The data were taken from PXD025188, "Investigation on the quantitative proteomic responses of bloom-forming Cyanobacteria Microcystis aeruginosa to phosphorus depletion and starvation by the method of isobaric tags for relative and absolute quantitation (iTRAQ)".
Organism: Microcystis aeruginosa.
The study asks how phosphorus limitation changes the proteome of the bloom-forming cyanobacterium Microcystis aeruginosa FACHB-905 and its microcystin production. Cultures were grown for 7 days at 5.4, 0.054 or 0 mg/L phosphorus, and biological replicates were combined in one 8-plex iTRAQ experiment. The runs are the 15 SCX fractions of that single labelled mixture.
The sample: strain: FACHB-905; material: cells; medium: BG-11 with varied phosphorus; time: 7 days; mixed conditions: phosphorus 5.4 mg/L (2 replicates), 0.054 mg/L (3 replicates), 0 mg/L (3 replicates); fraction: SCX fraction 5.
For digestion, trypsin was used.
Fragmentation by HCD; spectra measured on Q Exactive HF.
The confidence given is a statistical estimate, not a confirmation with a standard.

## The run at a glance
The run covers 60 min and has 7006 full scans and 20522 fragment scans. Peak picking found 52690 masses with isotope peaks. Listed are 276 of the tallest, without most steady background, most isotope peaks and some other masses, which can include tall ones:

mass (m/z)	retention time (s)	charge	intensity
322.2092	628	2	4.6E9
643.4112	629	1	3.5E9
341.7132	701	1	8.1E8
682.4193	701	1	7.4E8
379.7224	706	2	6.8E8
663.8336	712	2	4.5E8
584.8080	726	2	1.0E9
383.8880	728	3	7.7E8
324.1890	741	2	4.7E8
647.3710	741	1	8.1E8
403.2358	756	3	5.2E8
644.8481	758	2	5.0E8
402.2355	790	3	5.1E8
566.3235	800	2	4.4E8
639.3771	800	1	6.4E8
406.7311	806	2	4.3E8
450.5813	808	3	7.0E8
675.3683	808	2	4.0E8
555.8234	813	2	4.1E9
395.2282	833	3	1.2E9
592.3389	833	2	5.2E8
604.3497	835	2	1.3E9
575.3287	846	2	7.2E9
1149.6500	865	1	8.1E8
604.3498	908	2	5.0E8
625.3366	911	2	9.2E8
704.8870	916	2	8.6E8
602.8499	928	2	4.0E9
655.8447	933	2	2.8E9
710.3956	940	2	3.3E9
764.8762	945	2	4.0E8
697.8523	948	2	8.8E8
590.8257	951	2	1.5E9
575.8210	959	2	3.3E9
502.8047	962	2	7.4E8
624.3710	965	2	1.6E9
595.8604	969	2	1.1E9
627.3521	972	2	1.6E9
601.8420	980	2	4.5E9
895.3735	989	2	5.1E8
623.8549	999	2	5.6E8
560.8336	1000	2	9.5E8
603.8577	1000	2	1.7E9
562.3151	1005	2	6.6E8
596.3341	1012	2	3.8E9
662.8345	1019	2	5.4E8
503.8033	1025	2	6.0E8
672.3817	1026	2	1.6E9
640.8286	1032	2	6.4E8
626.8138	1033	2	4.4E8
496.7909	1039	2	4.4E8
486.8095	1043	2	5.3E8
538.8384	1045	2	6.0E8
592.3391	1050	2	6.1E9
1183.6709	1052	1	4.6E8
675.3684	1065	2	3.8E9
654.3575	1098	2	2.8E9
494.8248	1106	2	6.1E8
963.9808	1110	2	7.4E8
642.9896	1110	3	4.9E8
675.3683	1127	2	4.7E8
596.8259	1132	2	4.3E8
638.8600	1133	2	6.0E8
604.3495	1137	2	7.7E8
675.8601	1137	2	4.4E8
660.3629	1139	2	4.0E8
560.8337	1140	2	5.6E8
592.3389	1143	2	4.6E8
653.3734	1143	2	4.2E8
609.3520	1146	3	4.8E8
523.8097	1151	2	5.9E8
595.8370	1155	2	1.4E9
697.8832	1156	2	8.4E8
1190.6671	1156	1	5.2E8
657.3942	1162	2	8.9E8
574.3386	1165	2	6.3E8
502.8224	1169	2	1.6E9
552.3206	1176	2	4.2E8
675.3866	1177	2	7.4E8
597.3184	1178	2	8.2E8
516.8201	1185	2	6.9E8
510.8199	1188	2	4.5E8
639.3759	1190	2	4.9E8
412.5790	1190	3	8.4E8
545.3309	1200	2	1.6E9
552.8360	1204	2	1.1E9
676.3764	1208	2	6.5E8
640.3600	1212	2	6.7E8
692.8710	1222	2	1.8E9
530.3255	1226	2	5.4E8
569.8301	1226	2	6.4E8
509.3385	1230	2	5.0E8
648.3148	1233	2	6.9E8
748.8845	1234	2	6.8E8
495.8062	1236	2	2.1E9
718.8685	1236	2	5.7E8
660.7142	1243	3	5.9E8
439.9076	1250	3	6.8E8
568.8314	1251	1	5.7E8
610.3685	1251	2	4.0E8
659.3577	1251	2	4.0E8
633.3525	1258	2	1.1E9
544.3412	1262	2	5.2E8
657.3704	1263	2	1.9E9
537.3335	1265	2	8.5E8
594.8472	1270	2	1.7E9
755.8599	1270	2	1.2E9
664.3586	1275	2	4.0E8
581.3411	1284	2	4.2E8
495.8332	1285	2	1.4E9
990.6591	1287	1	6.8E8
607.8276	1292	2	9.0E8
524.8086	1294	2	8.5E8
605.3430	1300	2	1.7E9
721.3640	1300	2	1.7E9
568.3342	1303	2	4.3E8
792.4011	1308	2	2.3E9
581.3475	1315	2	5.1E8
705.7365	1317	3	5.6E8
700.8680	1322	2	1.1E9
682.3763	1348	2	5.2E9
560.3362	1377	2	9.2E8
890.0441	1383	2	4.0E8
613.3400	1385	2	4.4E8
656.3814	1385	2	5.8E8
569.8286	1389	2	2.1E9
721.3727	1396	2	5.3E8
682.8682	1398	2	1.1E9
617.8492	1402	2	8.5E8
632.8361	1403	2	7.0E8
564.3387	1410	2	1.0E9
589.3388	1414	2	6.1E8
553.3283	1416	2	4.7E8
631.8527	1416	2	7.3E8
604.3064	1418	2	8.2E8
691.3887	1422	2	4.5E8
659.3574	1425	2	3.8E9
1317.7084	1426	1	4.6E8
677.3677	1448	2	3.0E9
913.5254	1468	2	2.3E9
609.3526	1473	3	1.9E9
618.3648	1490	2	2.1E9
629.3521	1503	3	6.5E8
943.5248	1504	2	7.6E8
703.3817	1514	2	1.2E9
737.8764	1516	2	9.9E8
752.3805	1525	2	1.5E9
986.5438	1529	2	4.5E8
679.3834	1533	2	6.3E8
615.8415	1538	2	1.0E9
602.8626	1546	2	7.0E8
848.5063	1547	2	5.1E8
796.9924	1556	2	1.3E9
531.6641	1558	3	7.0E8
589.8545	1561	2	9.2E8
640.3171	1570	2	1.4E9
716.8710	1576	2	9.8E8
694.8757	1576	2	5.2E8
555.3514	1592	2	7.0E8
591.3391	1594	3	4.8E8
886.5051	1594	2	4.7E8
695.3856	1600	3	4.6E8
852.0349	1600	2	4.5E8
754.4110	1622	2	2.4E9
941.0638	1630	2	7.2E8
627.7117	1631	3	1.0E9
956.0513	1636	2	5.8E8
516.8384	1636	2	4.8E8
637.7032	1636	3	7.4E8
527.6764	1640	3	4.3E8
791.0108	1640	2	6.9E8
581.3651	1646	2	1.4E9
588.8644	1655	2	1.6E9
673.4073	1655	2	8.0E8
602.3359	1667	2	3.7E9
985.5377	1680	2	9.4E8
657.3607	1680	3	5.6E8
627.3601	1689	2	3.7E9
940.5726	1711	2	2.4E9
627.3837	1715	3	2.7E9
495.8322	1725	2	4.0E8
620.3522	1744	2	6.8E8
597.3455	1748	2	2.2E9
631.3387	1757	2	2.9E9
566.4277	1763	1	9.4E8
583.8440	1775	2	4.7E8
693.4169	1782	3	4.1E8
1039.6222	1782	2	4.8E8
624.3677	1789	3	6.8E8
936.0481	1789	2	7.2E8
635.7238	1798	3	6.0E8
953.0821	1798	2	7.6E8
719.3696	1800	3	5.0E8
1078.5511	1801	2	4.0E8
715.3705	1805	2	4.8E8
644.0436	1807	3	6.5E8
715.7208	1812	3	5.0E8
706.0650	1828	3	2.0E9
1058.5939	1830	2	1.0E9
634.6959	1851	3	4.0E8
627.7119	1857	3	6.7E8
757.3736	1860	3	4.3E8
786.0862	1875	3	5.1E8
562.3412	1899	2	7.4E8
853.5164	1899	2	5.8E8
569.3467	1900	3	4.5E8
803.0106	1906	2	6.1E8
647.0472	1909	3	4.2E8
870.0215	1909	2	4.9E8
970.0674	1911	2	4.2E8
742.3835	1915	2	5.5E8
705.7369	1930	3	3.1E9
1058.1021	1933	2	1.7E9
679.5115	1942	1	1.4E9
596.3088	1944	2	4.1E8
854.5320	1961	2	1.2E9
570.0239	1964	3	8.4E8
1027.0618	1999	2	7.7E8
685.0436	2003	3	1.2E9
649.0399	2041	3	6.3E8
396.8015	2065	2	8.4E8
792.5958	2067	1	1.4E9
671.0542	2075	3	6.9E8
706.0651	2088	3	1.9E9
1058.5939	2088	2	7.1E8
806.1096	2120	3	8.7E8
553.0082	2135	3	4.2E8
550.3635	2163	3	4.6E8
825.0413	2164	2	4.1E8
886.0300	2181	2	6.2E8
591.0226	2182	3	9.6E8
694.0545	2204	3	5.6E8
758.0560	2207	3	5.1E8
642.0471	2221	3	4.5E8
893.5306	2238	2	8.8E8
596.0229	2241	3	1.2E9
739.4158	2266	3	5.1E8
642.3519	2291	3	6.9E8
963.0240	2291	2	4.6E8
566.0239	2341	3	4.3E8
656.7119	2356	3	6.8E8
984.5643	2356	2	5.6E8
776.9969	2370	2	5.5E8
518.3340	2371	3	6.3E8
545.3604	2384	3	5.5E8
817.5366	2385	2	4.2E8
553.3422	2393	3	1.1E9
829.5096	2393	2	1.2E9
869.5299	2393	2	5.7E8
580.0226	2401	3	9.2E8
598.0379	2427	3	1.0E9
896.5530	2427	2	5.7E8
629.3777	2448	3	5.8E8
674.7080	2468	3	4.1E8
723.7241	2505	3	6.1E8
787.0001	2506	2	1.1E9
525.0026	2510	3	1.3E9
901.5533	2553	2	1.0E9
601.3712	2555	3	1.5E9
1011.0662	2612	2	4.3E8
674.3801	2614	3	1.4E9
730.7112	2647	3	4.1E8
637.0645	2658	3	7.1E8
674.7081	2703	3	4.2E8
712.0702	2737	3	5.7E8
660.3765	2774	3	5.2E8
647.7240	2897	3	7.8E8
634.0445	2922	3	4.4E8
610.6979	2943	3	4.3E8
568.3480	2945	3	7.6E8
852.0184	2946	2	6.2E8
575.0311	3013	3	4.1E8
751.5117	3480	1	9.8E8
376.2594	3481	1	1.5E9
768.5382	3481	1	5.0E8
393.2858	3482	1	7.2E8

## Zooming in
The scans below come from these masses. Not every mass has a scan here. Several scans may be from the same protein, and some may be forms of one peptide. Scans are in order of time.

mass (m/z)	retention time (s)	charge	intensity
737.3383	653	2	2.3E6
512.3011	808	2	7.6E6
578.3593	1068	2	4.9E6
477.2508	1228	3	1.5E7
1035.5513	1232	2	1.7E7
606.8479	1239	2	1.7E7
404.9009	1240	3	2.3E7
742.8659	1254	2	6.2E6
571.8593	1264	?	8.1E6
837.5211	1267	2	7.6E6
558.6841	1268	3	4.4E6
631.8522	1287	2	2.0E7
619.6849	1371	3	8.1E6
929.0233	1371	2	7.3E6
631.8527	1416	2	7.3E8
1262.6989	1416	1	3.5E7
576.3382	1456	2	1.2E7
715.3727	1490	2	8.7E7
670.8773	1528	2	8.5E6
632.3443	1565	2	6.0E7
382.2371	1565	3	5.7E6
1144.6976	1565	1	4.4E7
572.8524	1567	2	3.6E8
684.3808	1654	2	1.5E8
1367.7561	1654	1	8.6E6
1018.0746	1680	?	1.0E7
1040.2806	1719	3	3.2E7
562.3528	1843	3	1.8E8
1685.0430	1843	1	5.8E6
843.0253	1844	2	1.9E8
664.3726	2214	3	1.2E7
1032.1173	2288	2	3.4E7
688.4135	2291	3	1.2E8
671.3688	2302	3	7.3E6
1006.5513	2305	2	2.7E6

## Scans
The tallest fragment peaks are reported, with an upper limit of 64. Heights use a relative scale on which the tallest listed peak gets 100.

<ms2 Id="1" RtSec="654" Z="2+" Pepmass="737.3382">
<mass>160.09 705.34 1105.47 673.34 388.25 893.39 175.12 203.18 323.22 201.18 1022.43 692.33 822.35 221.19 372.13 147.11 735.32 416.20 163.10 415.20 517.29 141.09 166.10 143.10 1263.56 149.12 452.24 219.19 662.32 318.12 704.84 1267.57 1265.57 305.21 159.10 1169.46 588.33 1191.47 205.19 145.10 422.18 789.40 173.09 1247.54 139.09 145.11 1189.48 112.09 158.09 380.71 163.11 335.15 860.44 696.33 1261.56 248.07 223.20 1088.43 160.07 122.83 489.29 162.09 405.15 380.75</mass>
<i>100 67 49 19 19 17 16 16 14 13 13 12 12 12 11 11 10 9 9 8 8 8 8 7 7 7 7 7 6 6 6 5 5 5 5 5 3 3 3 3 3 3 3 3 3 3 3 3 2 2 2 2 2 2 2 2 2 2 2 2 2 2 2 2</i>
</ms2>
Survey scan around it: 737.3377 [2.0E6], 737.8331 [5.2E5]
Peak labels: 175.12 y1 +R; 335.15 y2 +C[+57.0215]; 422.18 y3 +S; 735.32 y7; 822.35 y8 +S; 893.39 y9 +A; 1022.43 y10 +E; 452.24 b1 +[+304.2054]-M[+15.9949]; 158.09 y1-NH3; 318.12 y2-NH3; 405.15 y3-NH3; 588.33 b3-CH4SO; 789.40 b6-CH4SO; 860.44 b7-CH4SO; 705.34 p-CH4SO²⁺; 112.09 imm. R-NH3
Best match: [+304.2054]-M[+15.9949]EASGGAQSC[+57.0215]R, probability 0.90
From: Glucose 6-phosphate dehydrogenase assembly protein (opcA, B0JT84)

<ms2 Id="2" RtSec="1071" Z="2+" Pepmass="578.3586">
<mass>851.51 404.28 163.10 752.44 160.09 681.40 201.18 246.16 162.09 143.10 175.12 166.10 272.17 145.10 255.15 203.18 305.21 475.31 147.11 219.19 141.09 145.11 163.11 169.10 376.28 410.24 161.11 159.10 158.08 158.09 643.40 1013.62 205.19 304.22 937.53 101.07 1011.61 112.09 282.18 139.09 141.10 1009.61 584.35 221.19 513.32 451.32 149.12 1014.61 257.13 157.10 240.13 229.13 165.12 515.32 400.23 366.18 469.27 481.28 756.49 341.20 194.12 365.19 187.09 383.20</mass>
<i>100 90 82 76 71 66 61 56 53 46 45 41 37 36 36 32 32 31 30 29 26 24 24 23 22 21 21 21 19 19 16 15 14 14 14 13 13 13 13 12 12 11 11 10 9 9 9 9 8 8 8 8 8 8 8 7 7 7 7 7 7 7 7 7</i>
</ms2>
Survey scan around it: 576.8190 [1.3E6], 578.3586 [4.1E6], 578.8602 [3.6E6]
Peak labels: 175.12 y1 +R; 272.17 y2 +P; 400.23 y3 +Q; 513.32 y4 +I; 584.35 y5 +A; 681.40 y6 +P; 341.20 y6²⁺; 752.44 y7 +A; 404.28 b1 +[+304.2054]-V; 475.31 b2 +A; 643.40 b4 +PA; 756.49 b5 +I; 158.09 y1-NH3; 255.15 y2-NH3; 383.20 y3-NH3; 376.28 a1; 240.13 internal-APA; 282.18 internal-PAI; 410.24 internal-PAIQ; 101.07 imm. Q; 112.09 imm. R-NH3
Best match: [+304.2054]-VAPAIQPR, probability 0.99
From: Photosystem I P700 chlorophyll a apoprotein A1 (psaA, B0JUY0)

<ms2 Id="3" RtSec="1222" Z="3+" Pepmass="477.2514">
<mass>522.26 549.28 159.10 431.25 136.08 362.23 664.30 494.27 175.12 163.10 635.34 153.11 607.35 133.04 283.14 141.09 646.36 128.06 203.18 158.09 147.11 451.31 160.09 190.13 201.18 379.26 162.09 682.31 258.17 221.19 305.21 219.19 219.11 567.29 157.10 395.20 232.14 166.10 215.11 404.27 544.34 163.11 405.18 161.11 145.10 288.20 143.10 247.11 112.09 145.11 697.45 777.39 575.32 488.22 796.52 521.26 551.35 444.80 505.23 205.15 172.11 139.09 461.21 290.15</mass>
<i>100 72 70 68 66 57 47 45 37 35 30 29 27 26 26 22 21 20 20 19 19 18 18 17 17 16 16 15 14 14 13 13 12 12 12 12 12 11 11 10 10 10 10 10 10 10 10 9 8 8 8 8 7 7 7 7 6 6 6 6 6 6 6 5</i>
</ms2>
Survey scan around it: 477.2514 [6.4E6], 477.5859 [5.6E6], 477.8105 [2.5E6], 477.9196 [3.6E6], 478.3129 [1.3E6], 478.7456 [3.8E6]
Peak labels: 175.12 y1 +R; 232.14 y2 +G; 395.20 y3 +Y; 567.29 y5 +AT; 682.31 y6 +D; 362.23 b1 +[+304.2054]-G; 522.26 b2 +C[+57.0215]; 635.34 b3 +L; 158.09 y1-NH3; 215.11 y2-NH3; 549.28 y5-H2O; 664.30 y6-H2O; 777.39 y7-H2O; 494.27 a2; 607.35 a3; 112.09 imm. R-NH3; 133.04 imm. C(cam); 136.08 imm. Y
Best match: [+304.2054]-GC[+57.0215]LIDATYGR, probability 0.99
From: Putative regulatory protein MAE_11840 (MAE_11840, B0JSW2)

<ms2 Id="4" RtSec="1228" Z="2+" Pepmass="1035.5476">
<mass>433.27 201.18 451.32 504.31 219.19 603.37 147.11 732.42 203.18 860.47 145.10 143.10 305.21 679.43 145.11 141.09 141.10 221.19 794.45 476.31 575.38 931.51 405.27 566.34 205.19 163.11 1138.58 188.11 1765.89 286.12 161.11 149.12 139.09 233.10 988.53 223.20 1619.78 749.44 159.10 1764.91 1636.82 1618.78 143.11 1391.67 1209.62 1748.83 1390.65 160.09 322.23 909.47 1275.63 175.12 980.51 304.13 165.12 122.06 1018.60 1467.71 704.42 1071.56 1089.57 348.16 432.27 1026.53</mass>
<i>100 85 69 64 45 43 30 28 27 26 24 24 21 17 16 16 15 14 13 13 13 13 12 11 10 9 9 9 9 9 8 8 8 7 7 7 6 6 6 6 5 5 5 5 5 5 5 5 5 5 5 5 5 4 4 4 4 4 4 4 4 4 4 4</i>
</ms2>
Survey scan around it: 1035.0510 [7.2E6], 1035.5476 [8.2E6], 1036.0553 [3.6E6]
Peak labels: 451.32 y1 +K[+304.2054]; 566.34 y2 +D; 679.43 y3 +L; 794.45 y4 +D; 909.47 y5 +D; 980.51 y6 +A; 1138.58 y8 +GT; 1209.62 y9 +A; 1636.82 y13; 433.27 b1 +[+304.2054]-Q; 504.31 b2 +A; 603.37 b3 +V; 732.42 b4 +E; 860.47 b5 +Q; 931.51 b6 +A; 988.53 b7 +G; 1089.57 b8 +T; 1275.63 b10 +AD; 1390.65 b11 +D; 1618.78 b13 +LD; 1619.78 y13-NH3; 1071.56 b8-H2O; 405.27 a1; 476.31 a2; 575.38 a3; 704.42 a4; 1026.53 p-NH3²⁺; 305.21 tag ion
Best match: [+304.2054]-QAVEQAGTADDLDK[+304.2054] via the M+1 peak, probability 0.99
From: ABC-type urea transport system substrate-binding protein (MAE_06220, B0JPD3)

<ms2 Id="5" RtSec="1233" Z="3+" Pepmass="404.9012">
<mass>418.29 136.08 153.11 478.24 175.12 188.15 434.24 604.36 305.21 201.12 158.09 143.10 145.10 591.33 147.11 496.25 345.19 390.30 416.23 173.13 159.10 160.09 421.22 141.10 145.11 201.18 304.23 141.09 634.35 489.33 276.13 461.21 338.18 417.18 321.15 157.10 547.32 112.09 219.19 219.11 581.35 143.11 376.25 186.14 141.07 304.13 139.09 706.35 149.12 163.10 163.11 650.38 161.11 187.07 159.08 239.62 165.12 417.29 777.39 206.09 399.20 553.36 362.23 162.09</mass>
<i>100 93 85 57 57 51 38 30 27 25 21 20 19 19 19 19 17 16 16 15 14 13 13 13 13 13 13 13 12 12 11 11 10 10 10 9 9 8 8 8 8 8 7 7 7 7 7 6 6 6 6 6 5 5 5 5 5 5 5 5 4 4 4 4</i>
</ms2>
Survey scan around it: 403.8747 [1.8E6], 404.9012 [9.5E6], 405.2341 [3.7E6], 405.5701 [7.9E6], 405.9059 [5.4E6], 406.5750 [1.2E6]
Peak labels: 175.12 y1 +R; 338.18 y2 +Y; 496.25 y4 +GT; 418.29 b1 +[+304.2054]-L; 489.33 b2 +A; 604.36 b3 +D; 158.09 y1-NH3; 321.15 y2-NH3; 421.22 y3-H2O; 478.24 y4-H2O; 239.62 y4-H2O²⁺; 591.33 y5-H2O; 706.35 y6-H2O; 777.39 y7-H2O; 390.30 a1; 141.07 internal-GT-H2O; 159.08 internal-GT; 187.07 internal-AD; 112.09 imm. R-NH3; 136.08 imm. Y; 305.21 tag ion
Best match: [+304.2054]-LADIGTYR, probability 0.99
From: Small ribosomal subunit protein uS13 (rpsM, B0JY40)

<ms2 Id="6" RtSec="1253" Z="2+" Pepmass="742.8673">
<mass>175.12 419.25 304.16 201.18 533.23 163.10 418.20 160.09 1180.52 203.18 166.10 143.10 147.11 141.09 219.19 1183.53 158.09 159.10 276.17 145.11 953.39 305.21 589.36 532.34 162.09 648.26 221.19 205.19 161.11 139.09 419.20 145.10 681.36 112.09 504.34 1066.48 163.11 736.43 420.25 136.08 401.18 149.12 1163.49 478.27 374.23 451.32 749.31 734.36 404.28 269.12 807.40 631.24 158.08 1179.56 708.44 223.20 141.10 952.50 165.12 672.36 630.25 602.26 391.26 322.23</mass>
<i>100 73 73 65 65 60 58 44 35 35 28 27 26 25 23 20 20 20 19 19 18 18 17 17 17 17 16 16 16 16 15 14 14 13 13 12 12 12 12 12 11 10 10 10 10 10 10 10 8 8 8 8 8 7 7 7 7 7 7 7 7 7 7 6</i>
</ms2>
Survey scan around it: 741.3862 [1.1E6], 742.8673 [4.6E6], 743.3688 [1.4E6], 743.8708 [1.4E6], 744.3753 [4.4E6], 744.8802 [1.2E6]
Peak labels: 175.12 y1 +R; 304.16 y2 +E; 418.20 y3 +N; 533.23 y4 +D; 648.26 y5 +N[+0.9840]; 749.31 y6 +T; 953.39 y8 +GF; 1066.48 y9 +L; 419.25 b1 +[+304.2054]-N; 532.34 b2 +L; 589.36 b3 +G; 736.43 b4 +F; 952.50 b6 +TN[+0.9840]; 158.09 y1-NH3; 401.18 y3-NH3; 630.25 y5-H2O; 631.24 y5-NH3; 391.26 a1; 504.34 a2; 708.44 a4; 734.36 p-NH3²⁺; 112.09 imm. R-NH3
Best match: [+304.2054]-NLGFTN[+0.9840]DNER, probability 0.99
From: Tetratricopeptide repeat protein (MAE_20820, B0JXS7)

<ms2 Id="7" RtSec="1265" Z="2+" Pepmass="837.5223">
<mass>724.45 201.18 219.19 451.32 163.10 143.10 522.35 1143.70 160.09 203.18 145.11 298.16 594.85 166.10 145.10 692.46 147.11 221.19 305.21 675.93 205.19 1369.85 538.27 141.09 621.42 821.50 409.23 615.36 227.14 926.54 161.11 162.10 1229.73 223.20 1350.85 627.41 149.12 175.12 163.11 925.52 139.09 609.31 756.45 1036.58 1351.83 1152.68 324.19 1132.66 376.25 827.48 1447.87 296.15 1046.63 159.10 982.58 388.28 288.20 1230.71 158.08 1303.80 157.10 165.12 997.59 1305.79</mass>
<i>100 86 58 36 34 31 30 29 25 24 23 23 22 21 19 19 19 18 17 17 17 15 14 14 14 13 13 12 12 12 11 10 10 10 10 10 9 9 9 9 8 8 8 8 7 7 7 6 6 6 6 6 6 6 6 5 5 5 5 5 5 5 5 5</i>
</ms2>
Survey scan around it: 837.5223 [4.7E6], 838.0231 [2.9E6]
Peak labels: 451.32 y1 +K[+304.2054]; 522.35 y2 +A; 621.42 y3 +V; 692.46 y4 +A; 821.50 y5 +E; 627.41 y6²⁺ +K[+304.2054]; 1350.85 y7 +P; 675.93 y7²⁺; 724.45 y8²⁺ +P; 227.14 b2 +[+42.0106]-AL; 324.19 b3 +P; 982.58 b6 +PK[+304.2054]E; 1152.68 b8 +AV; 1036.58 b7-NH3; 756.45 internal-PPK[+304.2054]E; 827.48 internal-PPK[+304.2054]EA; 305.21 tag ion
Best match: [+42.0106]-ALPPK[+304.2054]EAVAK[+304.2054], probability 0.99
From: Photosystem I P700 chlorophyll a apoprotein A1 (psaA, B0JUY0)

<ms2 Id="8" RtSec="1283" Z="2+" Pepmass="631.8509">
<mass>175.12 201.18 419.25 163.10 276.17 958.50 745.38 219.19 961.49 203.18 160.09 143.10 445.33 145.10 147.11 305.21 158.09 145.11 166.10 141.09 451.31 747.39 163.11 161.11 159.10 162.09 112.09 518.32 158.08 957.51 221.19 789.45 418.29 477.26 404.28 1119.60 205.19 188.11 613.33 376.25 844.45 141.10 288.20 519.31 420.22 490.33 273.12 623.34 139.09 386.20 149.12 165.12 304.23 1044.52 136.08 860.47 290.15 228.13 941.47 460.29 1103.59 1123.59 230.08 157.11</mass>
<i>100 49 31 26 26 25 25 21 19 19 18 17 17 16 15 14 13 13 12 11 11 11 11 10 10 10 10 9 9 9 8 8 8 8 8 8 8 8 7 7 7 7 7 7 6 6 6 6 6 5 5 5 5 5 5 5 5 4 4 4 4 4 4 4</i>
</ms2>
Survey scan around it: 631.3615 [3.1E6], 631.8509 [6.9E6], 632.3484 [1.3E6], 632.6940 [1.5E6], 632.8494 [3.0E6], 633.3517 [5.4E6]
Peak labels: 175.12 y1 +R; 290.15 y2 +D; 745.38 y6; 844.45 y7 +V; 419.25 b1 +[+304.2054]-N; 518.32 b2 +V; 747.39 b4 +DN; 860.47 b5 +L; 157.11 y1-H2O; 158.09 y1-NH3; 273.12 y2-NH3; 386.20 y3-NH3; 613.33 y5-NH3; 490.33 a2; 623.34 p-NH3²⁺; 112.09 imm. R-NH3; 305.21 tag ion
Best match: [+304.2054]-NVDNLLDR, probability 0.99
From: Photosystem I P700 chlorophyll a apoprotein A1 (psaA, B0JUY0)

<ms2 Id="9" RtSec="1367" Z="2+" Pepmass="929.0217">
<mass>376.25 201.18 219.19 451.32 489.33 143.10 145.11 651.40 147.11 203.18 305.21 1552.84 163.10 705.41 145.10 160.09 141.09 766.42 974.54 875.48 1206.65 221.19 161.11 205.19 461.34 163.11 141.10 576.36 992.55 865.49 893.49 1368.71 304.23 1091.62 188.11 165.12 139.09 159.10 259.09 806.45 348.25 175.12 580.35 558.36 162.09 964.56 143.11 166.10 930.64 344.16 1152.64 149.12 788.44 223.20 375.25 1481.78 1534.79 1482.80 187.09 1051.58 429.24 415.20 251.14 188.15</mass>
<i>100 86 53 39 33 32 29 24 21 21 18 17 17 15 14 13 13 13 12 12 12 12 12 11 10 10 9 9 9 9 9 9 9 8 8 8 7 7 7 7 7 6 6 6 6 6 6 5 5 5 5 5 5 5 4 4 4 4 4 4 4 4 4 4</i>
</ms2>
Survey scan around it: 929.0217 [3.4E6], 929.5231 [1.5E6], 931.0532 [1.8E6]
Peak labels: 451.32 y1 +K[+304.2054]; 580.35 y2 +E; 651.40 y3 +A; 766.42 y4 +D; 865.49 y5 +V; 964.56 y6 +V; 1051.58 y7 +S; 1152.64 y8 +T; 1368.71 y10 +SE; 1481.78 y11 +I; 376.25 b1 +[+304.2054]-A; 489.33 b2 +I; 576.36 b3 +S; 705.41 b4 +E; 806.45 b5 +T; 893.49 b6 +S; 992.55 b7 +V; 1091.62 b8 +V; 1206.65 b9 +D; 558.36 b3-H2O; 788.44 b5-H2O; 875.48 b6-H2O; 974.54 b7-H2O; 348.25 a1; 461.34 a2; 305.21 tag ion
Best match: [+304.2054]-AISETSVVDAEK[+304.2054], probability 0.99
From: ABC-type urea transport system substrate-binding protein (MAE_06220, B0JPD3)

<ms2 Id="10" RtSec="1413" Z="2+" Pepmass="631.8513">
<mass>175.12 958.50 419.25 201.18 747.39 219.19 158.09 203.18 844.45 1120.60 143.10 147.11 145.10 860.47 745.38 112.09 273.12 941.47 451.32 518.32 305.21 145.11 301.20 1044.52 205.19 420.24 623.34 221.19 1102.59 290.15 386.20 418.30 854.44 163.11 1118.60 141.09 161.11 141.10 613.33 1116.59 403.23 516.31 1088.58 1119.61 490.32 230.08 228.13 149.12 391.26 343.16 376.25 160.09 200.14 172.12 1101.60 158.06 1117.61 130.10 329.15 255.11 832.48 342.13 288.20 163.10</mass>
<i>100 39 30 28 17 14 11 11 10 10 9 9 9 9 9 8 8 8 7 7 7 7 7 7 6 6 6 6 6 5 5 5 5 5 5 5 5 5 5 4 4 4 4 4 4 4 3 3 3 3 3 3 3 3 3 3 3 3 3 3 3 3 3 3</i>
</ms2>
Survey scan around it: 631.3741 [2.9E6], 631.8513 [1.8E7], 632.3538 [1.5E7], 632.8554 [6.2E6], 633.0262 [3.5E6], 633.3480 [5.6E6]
Same precursor as scan 8, but 2 min later. Recurring here: that scan's b1, b2, b4, b5, y1, y2, y6 and y7.
Peak labels: 175.12 y1 +R; 290.15 y2 +D; 403.23 y3 +L; 516.31 y4 +L; 745.38 y6 +DN; 844.45 y7 +V; 419.25 b1 +[+304.2054]-N; 518.32 b2 +V; 747.39 b4 +DN; 860.47 b5 +L; 1088.58 b7 +LD; 158.09 y1-NH3; 273.12 y2-NH3; 386.20 y3-NH3; 613.33 y5-NH3; 391.26 a1; 490.32 a2; 623.34 p-NH3²⁺; 200.14 internal-NL-CO; 228.13 internal-NL; 230.08 internal-DN; 329.15 internal-VDN; 112.09 imm. R-NH3
Best match: [+304.2054]-NVDNLLDR, probability 0.99
From: Photosystem I P700 chlorophyll a apoprotein A1 (psaA, B0JUY0)

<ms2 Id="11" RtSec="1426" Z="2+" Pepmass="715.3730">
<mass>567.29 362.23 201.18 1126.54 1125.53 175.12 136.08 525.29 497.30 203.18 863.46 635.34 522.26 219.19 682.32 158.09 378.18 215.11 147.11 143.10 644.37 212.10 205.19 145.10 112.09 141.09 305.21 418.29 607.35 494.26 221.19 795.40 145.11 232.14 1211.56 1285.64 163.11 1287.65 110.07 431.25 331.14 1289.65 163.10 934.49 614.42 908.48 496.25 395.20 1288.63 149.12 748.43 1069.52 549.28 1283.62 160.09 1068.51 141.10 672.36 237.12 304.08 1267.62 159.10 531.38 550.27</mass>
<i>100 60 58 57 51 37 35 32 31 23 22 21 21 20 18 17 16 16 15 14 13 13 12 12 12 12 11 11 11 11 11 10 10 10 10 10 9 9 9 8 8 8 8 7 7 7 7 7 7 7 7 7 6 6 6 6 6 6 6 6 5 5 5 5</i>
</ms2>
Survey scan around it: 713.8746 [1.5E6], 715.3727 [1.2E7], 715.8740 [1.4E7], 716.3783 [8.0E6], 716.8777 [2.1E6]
The same neutral mass as scan 3, at another charge, but 3 min later. Recurring here: that scan's b1, b2, b3, y1, y2, y3, y5 and y6.
Peak labels: 175.12 y1 +R; 232.14 y2 +G; 395.20 y3 +Y; 496.25 y4 +T; 567.29 y5 +A; 682.32 y6 +D; 795.40 y7 +I; 908.48 y8 +L; 1068.51 y9 +C[+57.0215]; 362.23 b1 +[+304.2054]-G; 522.26 b2 +C[+57.0215]; 635.34 b3 +L; 748.43 b4 +I; 863.46 b5 +D; 934.49 b6 +A; 158.09 y1-NH3; 215.11 y2-NH3; 378.18 y3-NH3; 549.28 y5-H2O; 550.27 y5-NH3; 494.26 a2; 607.35 a3; 112.09 imm. R-NH3; 136.08 imm. Y; 305.21 tag ion; 1069.52 y9 M+1
Best match: [+304.2054]-GC[+57.0215]LIDATYGR, probability 0.99
From: Putative regulatory protein MAE_11840 (MAE_11840, B0JSW2)

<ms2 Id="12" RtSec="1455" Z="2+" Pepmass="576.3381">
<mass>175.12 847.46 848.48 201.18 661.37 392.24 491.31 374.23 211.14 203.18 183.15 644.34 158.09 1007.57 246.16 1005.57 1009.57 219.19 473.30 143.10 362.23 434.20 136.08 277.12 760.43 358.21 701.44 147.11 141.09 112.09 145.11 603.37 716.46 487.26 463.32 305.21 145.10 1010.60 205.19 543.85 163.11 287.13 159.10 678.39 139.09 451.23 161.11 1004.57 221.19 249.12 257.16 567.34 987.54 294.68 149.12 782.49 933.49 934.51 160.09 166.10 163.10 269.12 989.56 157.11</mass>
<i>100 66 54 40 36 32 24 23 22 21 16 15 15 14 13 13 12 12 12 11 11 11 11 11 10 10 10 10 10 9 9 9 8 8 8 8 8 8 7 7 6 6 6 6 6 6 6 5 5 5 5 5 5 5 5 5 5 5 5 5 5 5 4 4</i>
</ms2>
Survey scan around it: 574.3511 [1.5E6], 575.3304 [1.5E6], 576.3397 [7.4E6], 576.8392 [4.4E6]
Peak labels: 175.12 y1 +R; 451.23 y3 +FE; 661.37 y5 +PL; 760.43 y6 +V; 392.24 b1 +[+304.2054]-S; 491.31 b2 +V; 701.44 b4 +PL; 157.11 y1-H2O; 158.09 y1-NH3; 287.13 y2-NH3; 434.20 y3-NH3; 644.34 y5-NH3; 473.30 b2-H2O; 463.32 a2; 567.34 p-H2O²⁺; 358.21 internal-PLF; 487.26 internal-PLFE; 112.09 imm. R-NH3; 305.21 tag ion
Best match: [+304.2054]-SVPLFER, probability 0.95
From: Phosphopantetheine adenylyltransferase (coaD, B0JPJ2)

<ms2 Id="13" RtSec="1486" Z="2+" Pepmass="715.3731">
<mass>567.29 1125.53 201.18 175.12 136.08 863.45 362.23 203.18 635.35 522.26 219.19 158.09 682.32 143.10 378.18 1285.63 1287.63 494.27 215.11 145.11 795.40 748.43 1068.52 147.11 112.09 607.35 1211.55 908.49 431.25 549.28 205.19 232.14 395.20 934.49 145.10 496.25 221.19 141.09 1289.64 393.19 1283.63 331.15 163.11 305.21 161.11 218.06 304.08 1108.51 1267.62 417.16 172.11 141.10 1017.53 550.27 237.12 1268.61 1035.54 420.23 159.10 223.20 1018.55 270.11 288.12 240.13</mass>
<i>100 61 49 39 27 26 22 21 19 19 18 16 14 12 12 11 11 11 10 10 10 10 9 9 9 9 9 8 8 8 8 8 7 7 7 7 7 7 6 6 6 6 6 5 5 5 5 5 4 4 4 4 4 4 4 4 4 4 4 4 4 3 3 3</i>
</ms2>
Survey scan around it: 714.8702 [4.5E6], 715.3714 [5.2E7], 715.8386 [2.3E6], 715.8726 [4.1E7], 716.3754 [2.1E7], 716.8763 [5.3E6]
Same precursor as scan 11. Recurring here: that scan's y2, y3, y4, y5, y6, y7, y8 and y9.
Peak labels: 175.12 y1 +R; 232.14 y2 +G; 395.20 y3 +Y; 496.25 y4 +T; 567.29 y5 +A; 682.32 y6 +D; 795.40 y7 +I; 908.49 y8 +L; 1068.52 y9 +C[+57.0215]; 362.23 b1 +[+304.2054]-G; 522.26 b2 +C[+57.0215]; 635.35 b3 +L; 748.43 b4 +I; 863.45 b5 +D; 934.49 b6 +A; 1035.54 b7 +T; 158.09 y1-NH3; 215.11 y2-NH3; 378.18 y3-NH3; 549.28 y5-H2O; 550.27 y5-NH3; 1017.53 b7-H2O; 494.27 a2; 607.35 a3; 270.11 internal-DAT-H2O; 288.12 internal-DAT; 112.09 imm. R-NH3; 136.08 imm. Y; 305.21 tag ion
Best match: [+304.2054]-GC[+57.0215]LIDATYGR, probability 0.99
From: Putative regulatory protein MAE_11840 (MAE_11840, B0JSW2)

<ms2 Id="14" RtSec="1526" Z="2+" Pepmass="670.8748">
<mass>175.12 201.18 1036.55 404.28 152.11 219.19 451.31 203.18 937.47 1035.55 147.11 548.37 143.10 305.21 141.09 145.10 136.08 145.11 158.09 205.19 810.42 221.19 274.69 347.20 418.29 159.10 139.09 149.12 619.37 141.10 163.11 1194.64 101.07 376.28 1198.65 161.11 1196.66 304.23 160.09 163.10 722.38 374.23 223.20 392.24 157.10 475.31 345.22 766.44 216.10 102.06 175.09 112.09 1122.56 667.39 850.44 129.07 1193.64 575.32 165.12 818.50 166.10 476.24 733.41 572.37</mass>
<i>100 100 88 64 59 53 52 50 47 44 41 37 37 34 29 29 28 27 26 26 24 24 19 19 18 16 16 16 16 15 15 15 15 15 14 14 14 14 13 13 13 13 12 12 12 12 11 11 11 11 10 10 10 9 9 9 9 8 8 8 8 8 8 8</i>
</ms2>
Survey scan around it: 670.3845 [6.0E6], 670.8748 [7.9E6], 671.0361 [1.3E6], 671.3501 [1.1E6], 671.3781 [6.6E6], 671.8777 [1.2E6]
Peak labels: 175.12 y1 +R; 347.20 y3 +TA; 476.24 y4 +E; 575.32 y5 +V; 722.38 y6 +F; 850.44 y7 +Q; 937.47 y8 +S; 404.28 b1 +[+304.2054]-V; 619.37 b3 +SQ; 766.44 b4 +F; 158.09 y1-NH3; 376.28 a1; 101.07 imm. Q; 102.06 imm. E; 112.09 imm. R-NH3
Best match: [+304.2054]-VSQFVETAR, probability 0.99
From: Photosystem I biogenesis protein (btpA, B0JJS4)

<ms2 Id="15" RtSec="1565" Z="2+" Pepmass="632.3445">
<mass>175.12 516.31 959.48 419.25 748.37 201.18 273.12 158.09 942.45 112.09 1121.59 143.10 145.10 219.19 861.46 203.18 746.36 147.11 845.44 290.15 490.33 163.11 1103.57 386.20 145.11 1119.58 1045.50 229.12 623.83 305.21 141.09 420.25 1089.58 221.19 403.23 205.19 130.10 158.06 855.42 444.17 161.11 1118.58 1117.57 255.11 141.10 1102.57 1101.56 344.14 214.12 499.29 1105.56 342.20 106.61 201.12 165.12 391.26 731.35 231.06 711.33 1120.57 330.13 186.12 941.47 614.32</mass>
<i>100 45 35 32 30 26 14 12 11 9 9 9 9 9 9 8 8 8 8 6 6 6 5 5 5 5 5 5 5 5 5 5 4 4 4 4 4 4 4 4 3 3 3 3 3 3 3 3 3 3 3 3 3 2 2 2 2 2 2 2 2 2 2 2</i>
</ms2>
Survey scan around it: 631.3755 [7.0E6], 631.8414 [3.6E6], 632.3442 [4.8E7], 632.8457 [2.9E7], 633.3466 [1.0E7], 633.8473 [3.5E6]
Against scan 10, this peptide measures about 0.99 Da heavier. Recurring here: scan 10's b1, y1, y2, y3 and y4. Shifted by that mass: that scan's b4 to 748.37, b5 to 861.46, b7 to 1089.58, y6 to 746.36, y7 to 845.44.
Peak labels: 175.12 y1 +R; 290.15 y2 +D; 403.23 y3 +L; 516.31 y4 +L; 746.36 y6 +DN[+0.9840]; 845.44 y7 +V; 419.25 b1 +[+304.2054]-N; 748.37 b4 +VDN[+0.9840]; 861.46 b5 +L; 1089.58 b7 +LD; 158.09 y1-NH3; 273.12 y2-NH3; 386.20 y3-NH3; 499.29 y4-NH3; 614.32 y5-NH3; 731.35 b4-NH3; 391.26 a1; 490.33 a2; 623.83 p-NH3²⁺; 201.12 internal-N[+0.9840]L-CO; 229.12 internal-N[+0.9840]L; 231.06 internal-DN[+0.9840]; 330.13 internal-VDN[+0.9840]; 342.20 internal-N[+0.9840]LL; 344.14 internal-DN[+0.9840]L; 112.09 imm. R-NH3
Best match: [+304.2054]-NVDN[+0.9840]LLDR, probability 0.99
From: Photosystem I P700 chlorophyll a apoprotein A1 (psaA, B0JUY0)

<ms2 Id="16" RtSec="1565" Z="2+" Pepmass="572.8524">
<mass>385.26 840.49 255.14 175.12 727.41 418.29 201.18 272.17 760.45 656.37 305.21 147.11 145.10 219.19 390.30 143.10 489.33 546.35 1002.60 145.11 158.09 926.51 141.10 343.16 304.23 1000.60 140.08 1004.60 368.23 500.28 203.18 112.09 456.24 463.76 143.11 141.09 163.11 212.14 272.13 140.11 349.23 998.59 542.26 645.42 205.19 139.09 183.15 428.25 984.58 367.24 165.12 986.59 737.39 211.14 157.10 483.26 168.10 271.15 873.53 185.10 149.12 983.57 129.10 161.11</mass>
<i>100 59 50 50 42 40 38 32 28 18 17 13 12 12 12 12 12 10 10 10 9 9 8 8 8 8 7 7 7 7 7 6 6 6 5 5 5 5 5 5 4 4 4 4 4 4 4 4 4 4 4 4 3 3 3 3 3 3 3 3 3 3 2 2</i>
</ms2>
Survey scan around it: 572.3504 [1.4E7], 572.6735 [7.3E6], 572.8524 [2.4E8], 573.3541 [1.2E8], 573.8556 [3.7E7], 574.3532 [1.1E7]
Peak labels: 175.12 y1 +R; 272.17 y2 +P; 385.26 y3 +L; 500.28 y4 +D; 656.37 y6 +GV; 727.41 y7 +A; 418.29 b1 +[+304.2054]-I; 489.33 b2 +A; 546.35 b3 +G; 645.42 b4 +V; 760.45 b5 +D; 873.53 b6 +L; 158.09 y1-NH3; 255.14 y2-NH3; 367.24 y3-H2O; 368.23 y3-NH3; 483.26 y4-NH3; 390.30 a1; 129.10 internal-GV-CO; 157.10 internal-GV; 183.15 internal-LP-CO; 211.14 internal-LP; 343.16 internal-AGVD; 112.09 imm. R-NH3; 305.21 tag ion
Best match: [+304.2054]-IAGVDLPR, probability 0.99
From: Small ribosomal subunit protein uS13 (rpsM, B0JY40)

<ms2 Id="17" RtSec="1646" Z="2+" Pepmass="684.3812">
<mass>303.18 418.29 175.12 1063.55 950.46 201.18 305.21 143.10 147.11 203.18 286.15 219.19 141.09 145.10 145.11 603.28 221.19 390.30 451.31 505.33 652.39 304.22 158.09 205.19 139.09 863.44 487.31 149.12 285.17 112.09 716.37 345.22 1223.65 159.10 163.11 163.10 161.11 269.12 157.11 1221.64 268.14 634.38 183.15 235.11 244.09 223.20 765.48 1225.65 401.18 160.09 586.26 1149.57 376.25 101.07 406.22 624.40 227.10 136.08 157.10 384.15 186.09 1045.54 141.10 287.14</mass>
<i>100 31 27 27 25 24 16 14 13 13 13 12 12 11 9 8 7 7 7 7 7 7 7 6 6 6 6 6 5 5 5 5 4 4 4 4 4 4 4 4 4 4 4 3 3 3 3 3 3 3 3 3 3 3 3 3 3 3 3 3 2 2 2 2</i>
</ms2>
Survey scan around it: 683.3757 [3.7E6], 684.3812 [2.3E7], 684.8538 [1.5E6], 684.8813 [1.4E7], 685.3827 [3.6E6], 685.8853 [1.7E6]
Peak labels: 175.12 y1 +R; 303.18 y2 +Q; 603.28 y5 +GQD; 716.37 y6 +L; 863.44 y7 +F; 950.46 y8 +S; 418.29 b1 +[+304.2054]-I; 505.33 b2 +S; 652.39 b3 +F; 765.48 b4 +L; 157.11 y1-H2O; 158.09 y1-NH3; 285.17 y2-H2O; 286.15 y2-NH3; 401.18 y3-NH3; 586.26 y5-NH3; 487.31 b2-H2O; 634.38 b3-H2O; 390.30 a1; 624.40 a3; 186.09 internal-GQ; 235.11 internal-SF; 244.09 internal-QD; 101.07 imm. Q; 112.09 imm. R-NH3
Best match: [+304.2054]-ISFLGQDQR, probability 0.99
From: Glucose 6-phosphate dehydrogenase assembly protein (opcA, B0JT84)

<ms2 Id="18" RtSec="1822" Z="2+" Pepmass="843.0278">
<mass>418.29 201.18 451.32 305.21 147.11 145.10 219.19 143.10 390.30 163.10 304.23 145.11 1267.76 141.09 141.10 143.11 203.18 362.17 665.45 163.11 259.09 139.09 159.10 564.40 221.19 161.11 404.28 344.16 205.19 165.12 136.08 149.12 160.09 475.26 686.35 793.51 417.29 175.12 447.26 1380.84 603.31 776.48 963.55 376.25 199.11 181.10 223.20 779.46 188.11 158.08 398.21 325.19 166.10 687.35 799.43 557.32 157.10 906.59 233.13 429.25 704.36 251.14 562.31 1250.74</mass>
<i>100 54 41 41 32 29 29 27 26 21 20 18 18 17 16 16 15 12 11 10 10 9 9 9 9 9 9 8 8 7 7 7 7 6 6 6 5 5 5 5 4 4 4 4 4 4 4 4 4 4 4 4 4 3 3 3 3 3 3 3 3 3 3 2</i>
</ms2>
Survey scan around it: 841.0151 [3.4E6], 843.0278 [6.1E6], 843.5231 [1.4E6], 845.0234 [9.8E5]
Peak labels: 451.32 y1 +K[+304.2054]; 564.40 y2 +I; 665.45 y3 +T; 793.51 y4 +Q; 906.59 y5 +I; 1267.76 y8 +PTY; 418.29 b1 +[+304.2054]-I; 779.46 b4 +PTY; 776.48 y4-NH3; 1250.74 y8-NH3; 390.30 a1; 344.16 internal-PTY-H2O; 362.17 internal-PTY; 475.26 internal-PTYI; 603.31 internal-PTYIQ; 704.36 internal-PTYIQT; 136.08 imm. Y; 305.21 tag ion
Best match: [+304.2054]-IPTYIQTIK[+304.2054], probability 0.99
From: Small ribosomal subunit protein uS9 (rpsI, B0JY34)

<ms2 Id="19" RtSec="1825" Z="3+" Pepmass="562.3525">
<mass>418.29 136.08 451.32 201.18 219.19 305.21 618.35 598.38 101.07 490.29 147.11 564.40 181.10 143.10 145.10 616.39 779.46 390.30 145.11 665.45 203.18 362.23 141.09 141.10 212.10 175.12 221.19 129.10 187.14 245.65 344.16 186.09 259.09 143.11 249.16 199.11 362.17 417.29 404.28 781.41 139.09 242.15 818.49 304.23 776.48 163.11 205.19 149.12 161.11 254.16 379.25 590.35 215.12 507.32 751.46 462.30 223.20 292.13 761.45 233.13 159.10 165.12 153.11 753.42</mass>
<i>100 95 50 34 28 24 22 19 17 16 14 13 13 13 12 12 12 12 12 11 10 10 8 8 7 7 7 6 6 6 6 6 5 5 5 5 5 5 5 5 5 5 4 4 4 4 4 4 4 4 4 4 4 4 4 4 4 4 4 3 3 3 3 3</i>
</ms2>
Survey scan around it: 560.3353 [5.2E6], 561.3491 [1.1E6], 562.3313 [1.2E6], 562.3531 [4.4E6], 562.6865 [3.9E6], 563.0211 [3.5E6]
Same neutral mass as scan 18, in a different charge state and at about the same time. Recurring here: scan 18's b1, b4, y1, y2 and y3.
Peak labels: 451.32 y1 +K[+304.2054]; 564.40 y2 +I; 665.45 y3 +T; 418.29 b1 +[+304.2054]-I; 616.39 b3 +PT; 779.46 b4 +Y; 776.48 y4-NH3; 598.38 b3-H2O; 761.45 b4-H2O; 390.30 a1; 751.46 a4; 181.10 internal-PT-H2O; 199.11 internal-PT; 242.15 internal-IQ; 344.16 internal-PTY-H2O; 362.17 internal-PTY; 101.07 imm. Q; 136.08 imm. Y; 305.21 tag ion
Best match: [+304.2054]-IPTYIQTIK[+304.2054], probability 0.99
From: Small ribosomal subunit protein uS9 (rpsI, B0JY34)

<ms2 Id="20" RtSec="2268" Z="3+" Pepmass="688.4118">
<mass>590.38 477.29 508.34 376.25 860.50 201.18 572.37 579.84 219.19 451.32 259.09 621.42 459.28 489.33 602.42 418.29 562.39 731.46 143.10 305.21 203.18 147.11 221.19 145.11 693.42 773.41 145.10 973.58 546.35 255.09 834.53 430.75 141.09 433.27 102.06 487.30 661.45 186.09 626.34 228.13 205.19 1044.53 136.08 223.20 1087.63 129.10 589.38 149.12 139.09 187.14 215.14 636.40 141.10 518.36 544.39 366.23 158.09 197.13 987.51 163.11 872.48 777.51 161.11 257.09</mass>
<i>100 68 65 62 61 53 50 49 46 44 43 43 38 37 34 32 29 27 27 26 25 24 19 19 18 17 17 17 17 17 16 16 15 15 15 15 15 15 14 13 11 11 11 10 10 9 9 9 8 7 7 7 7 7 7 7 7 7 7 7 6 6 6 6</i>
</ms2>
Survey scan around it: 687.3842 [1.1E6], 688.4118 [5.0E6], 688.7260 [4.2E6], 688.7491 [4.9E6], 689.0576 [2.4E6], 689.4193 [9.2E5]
Peak labels: 451.32 y1 +K[+304.2054]; 508.34 y2 +G; 621.42 y3 +L; 777.51 y5 +GV; 834.53 y6 +G; 418.29 b1 +[+304.2054]-L; 489.33 b2 +A; 602.42 b3 +I; 731.46 b4 +E; 860.50 b5 +E; 973.58 b6 +I; 1087.63 b7 +N; 186.09 internal-AGG; 102.06 imm. E; 305.21 tag ion
Best match: [+304.2054]-LAIEEINAAGGVLGK[+304.2054], probability 0.99
From: ABC-type urea transport system substrate-binding protein (MAE_06220, B0JPD3)

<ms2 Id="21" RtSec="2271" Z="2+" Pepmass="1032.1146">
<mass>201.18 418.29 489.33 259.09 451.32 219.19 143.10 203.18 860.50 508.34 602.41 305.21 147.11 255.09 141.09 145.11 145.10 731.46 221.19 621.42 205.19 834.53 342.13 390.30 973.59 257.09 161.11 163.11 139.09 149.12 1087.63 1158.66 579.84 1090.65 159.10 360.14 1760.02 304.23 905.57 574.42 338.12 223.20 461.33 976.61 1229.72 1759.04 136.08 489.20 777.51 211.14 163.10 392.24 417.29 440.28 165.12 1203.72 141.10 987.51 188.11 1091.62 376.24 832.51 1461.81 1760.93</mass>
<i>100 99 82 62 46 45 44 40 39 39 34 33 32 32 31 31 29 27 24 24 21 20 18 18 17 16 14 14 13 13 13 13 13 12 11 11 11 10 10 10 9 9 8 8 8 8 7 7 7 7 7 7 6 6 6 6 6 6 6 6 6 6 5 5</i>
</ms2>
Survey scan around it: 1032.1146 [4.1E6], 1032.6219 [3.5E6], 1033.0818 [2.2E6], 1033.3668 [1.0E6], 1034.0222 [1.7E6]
The same neutral mass as scan 20, at another charge and at about the same time. The peaks in common include scan 20's b5, b6, b7, y1, y2, y3, y5 and y6.
Peak labels: 451.32 y1 +K[+304.2054]; 508.34 y2 +G; 621.42 y3 +L; 777.51 y5 +GV; 834.53 y6 +G; 905.57 y7 +A; 976.61 y8 +A; 1090.65 y9 +N; 1203.72 y10 +I; 1461.81 y12 +EE; 418.29 b1 +[+304.2054]-L; 489.33 b2 +A; 602.41 b3 +I; 731.46 b4 +E; 860.50 b5 +E; 973.59 b6 +I; 1087.63 b7 +N; 1158.66 b8 +A; 390.30 a1; 461.33 a2; 574.42 a3; 259.09 internal-EE; 305.21 tag ion
Best match: [+304.2054]-LAIEEINAAGGVLGK[+304.2054], probability 0.99
From: ABC-type urea transport system substrate-binding protein (MAE_06220, B0JPD3)

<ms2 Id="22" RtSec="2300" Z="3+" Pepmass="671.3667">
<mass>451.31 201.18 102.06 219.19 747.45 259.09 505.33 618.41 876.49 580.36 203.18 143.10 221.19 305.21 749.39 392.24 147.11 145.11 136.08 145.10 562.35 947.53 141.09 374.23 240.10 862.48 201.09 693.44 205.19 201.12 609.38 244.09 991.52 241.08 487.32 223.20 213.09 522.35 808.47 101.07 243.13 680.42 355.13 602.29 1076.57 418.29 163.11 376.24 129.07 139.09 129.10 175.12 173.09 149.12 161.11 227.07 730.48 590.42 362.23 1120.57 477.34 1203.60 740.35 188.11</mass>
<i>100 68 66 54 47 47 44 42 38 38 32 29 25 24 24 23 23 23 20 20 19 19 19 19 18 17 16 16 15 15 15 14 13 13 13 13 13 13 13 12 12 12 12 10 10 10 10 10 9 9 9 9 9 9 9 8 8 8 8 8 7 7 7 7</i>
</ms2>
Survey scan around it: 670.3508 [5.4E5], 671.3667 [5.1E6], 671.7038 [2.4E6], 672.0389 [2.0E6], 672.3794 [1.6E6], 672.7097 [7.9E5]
Peak labels: 451.31 y1 +K[+304.2054]; 580.36 y2 +E; 693.44 y3 +L; 808.47 y4 +D; 392.24 b1 +[+304.2054]-S; 505.33 b2 +L; 618.41 b3 +L; 747.45 b4 +E; 876.49 b5 +E; 947.53 b6 +A; 1076.57 b7 +E; 562.35 y2-H2O; 487.32 b2-H2O; 477.34 a2; 101.07 imm. Q; 102.06 imm. E; 305.21 tag ion
Best match: [+304.2054]-SLLEEAEQDLEK[+304.2054], probability 0.99
From: Band 7 domain-containing protein (MAE_36860, B0JNS8)

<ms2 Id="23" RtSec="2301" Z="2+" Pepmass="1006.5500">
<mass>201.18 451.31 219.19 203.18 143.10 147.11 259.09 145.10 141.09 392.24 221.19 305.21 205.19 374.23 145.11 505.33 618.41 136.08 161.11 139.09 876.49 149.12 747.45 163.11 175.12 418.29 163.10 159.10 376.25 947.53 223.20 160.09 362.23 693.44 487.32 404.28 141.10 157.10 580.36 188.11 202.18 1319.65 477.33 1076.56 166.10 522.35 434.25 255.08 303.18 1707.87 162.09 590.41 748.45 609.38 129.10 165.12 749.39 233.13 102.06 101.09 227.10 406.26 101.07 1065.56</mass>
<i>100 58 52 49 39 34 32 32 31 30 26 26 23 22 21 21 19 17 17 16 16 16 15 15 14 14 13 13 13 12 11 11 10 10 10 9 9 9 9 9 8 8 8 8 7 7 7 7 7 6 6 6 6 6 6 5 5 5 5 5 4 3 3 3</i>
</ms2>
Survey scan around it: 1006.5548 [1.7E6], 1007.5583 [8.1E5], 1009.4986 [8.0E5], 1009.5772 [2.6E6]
The same neutral mass as scan 22, in a different charge state and at about the same time. The peaks in common include scan 22's b3, b4, b5, b6, b7, y1, y2 and y3.
Peak labels: 451.31 y1 +K[+304.2054]; 580.36 y2 +E; 693.44 y3 +L; 1065.56 y6 +EQD; 392.24 b1 +[+304.2054]-S; 505.33 b2 +L; 618.41 b3 +L; 747.45 b4 +E; 876.49 b5 +E; 947.53 b6 +A; 1076.56 b7 +E; 1319.65 b9 +QD; 487.32 b2-H2O; 477.33 a2; 590.41 a3; 101.07 imm. Q; 102.06 imm. E; 305.21 tag ion
Best match: [+304.2054]-SLLEEAEQDLEK[+304.2054], probability 0.99
From: Band 7 domain-containing protein (MAE_36860, B0JNS8)

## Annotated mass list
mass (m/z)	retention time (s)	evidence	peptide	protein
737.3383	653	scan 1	[+304.2054]-M[+15.9949]EASGGAQSC[+57.0215]R	opcA
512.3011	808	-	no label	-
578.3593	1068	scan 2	[+304.2054]-VAPAIQPR	psaA
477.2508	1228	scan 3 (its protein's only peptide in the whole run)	[+304.2054]-GC[+57.0215]LIDATYGR	MAE_11840 (rests on one peptide)
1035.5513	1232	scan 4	[+304.2054]-QAVEQAGTADDLDK[+304.2054] via the M+1 peak	ABC-type urea transport system substrate-binding protein (B0JPD3)
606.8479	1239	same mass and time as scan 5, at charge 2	[+304.2054]-LADIGTYR	rpsM
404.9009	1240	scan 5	[+304.2054]-LADIGTYR	rpsM
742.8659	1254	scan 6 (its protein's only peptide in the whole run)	[+304.2054]-NLGFTN[+0.9840]DNER	Tetratricopeptide repeat protein (B0JXS7) (rests on one peptide)
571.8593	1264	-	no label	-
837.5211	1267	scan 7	[+42.0106]-ALPPK[+304.2054]EAVAK[+304.2054]	psaA
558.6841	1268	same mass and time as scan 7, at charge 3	[+42.0106]-ALPPK[+304.2054]EAVAK[+304.2054]	psaA
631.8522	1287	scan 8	[+304.2054]-NVDNLLDR	psaA
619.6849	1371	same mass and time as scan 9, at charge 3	[+304.2054]-AISETSVVDAEK[+304.2054]	ABC-type urea transport system substrate-binding protein (B0JPD3)
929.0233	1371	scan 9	[+304.2054]-AISETSVVDAEK[+304.2054]	ABC-type urea transport system substrate-binding protein (B0JPD3)
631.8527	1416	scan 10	[+304.2054]-NVDNLLDR	psaA
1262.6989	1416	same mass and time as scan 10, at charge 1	[+304.2054]-NVDNLLDR	psaA
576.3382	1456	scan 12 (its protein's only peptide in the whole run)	[+304.2054]-SVPLFER	coaD (rests on one peptide)
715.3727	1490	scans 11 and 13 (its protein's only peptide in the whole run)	[+304.2054]-GC[+57.0215]LIDATYGR	MAE_11840 (rests on one peptide)
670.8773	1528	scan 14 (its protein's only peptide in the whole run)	[+304.2054]-VSQFVETAR	btpA (rests on one peptide)
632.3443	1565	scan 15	[+304.2054]-NVDN[+0.9840]LLDR	psaA
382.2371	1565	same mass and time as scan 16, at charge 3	[+304.2054]-IAGVDLPR	rpsM
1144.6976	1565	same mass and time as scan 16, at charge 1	[+304.2054]-IAGVDLPR	rpsM
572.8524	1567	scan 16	[+304.2054]-IAGVDLPR	rpsM
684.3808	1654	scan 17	[+304.2054]-ISFLGQDQR	opcA
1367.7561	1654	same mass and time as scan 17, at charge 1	[+304.2054]-ISFLGQDQR	opcA
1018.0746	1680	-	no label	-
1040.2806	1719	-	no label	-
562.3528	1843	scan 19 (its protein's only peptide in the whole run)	[+304.2054]-IPTYIQTIK[+304.2054]	rpsI (rests on one peptide)
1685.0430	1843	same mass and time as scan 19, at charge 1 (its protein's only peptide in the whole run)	[+304.2054]-IPTYIQTIK[+304.2054]	rpsI (rests on one peptide)
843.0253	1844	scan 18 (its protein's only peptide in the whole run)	[+304.2054]-IPTYIQTIK[+304.2054]	rpsI (rests on one peptide)
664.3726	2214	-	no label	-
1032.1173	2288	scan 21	[+304.2054]-LAIEEINAAGGVLGK[+304.2054]	ABC-type urea transport system substrate-binding protein (B0JPD3)
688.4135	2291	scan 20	[+304.2054]-LAIEEINAAGGVLGK[+304.2054]	ABC-type urea transport system substrate-binding protein (B0JPD3)
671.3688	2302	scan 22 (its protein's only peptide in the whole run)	[+304.2054]-SLLEEAEQDLEK[+304.2054]	Band 7 domain-containing protein (B0JNS8) (rests on one peptide)
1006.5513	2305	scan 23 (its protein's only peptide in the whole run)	[+304.2054]-SLLEEAEQDLEK[+304.2054]	Band 7 domain-containing protein (B0JNS8) (rests on one peptide)

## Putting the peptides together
- Scans 1 and 17: 2 peptides of Glucose 6-phosphate dehydrogenase assembly protein (opcA, B0JT84). These scans cover residues 338-346 and 395-405 of its 451 residues.
- Scans 2, 7, 8, 10 and 15: 3 peptides of Photosystem I P700 chlorophyll a apoprotein A1 (psaA, B0JUY0). These scans cover residues 2-11, 419-426 and 707-714 of its 749 residues.
- Scans 4, 9, 20 and 21: 3 peptides of ABC-type urea transport system substrate-binding protein (MAE_06220, B0JPD3). These scans cover residues 65-91 and 342-355 of its 438 residues.
- Scans 5 and 16: 2 peptides of Small ribosomal subunit protein uS13 (rpsM, B0JY40). These scans cover residues 4-11 and 81-88 of its 127 residues.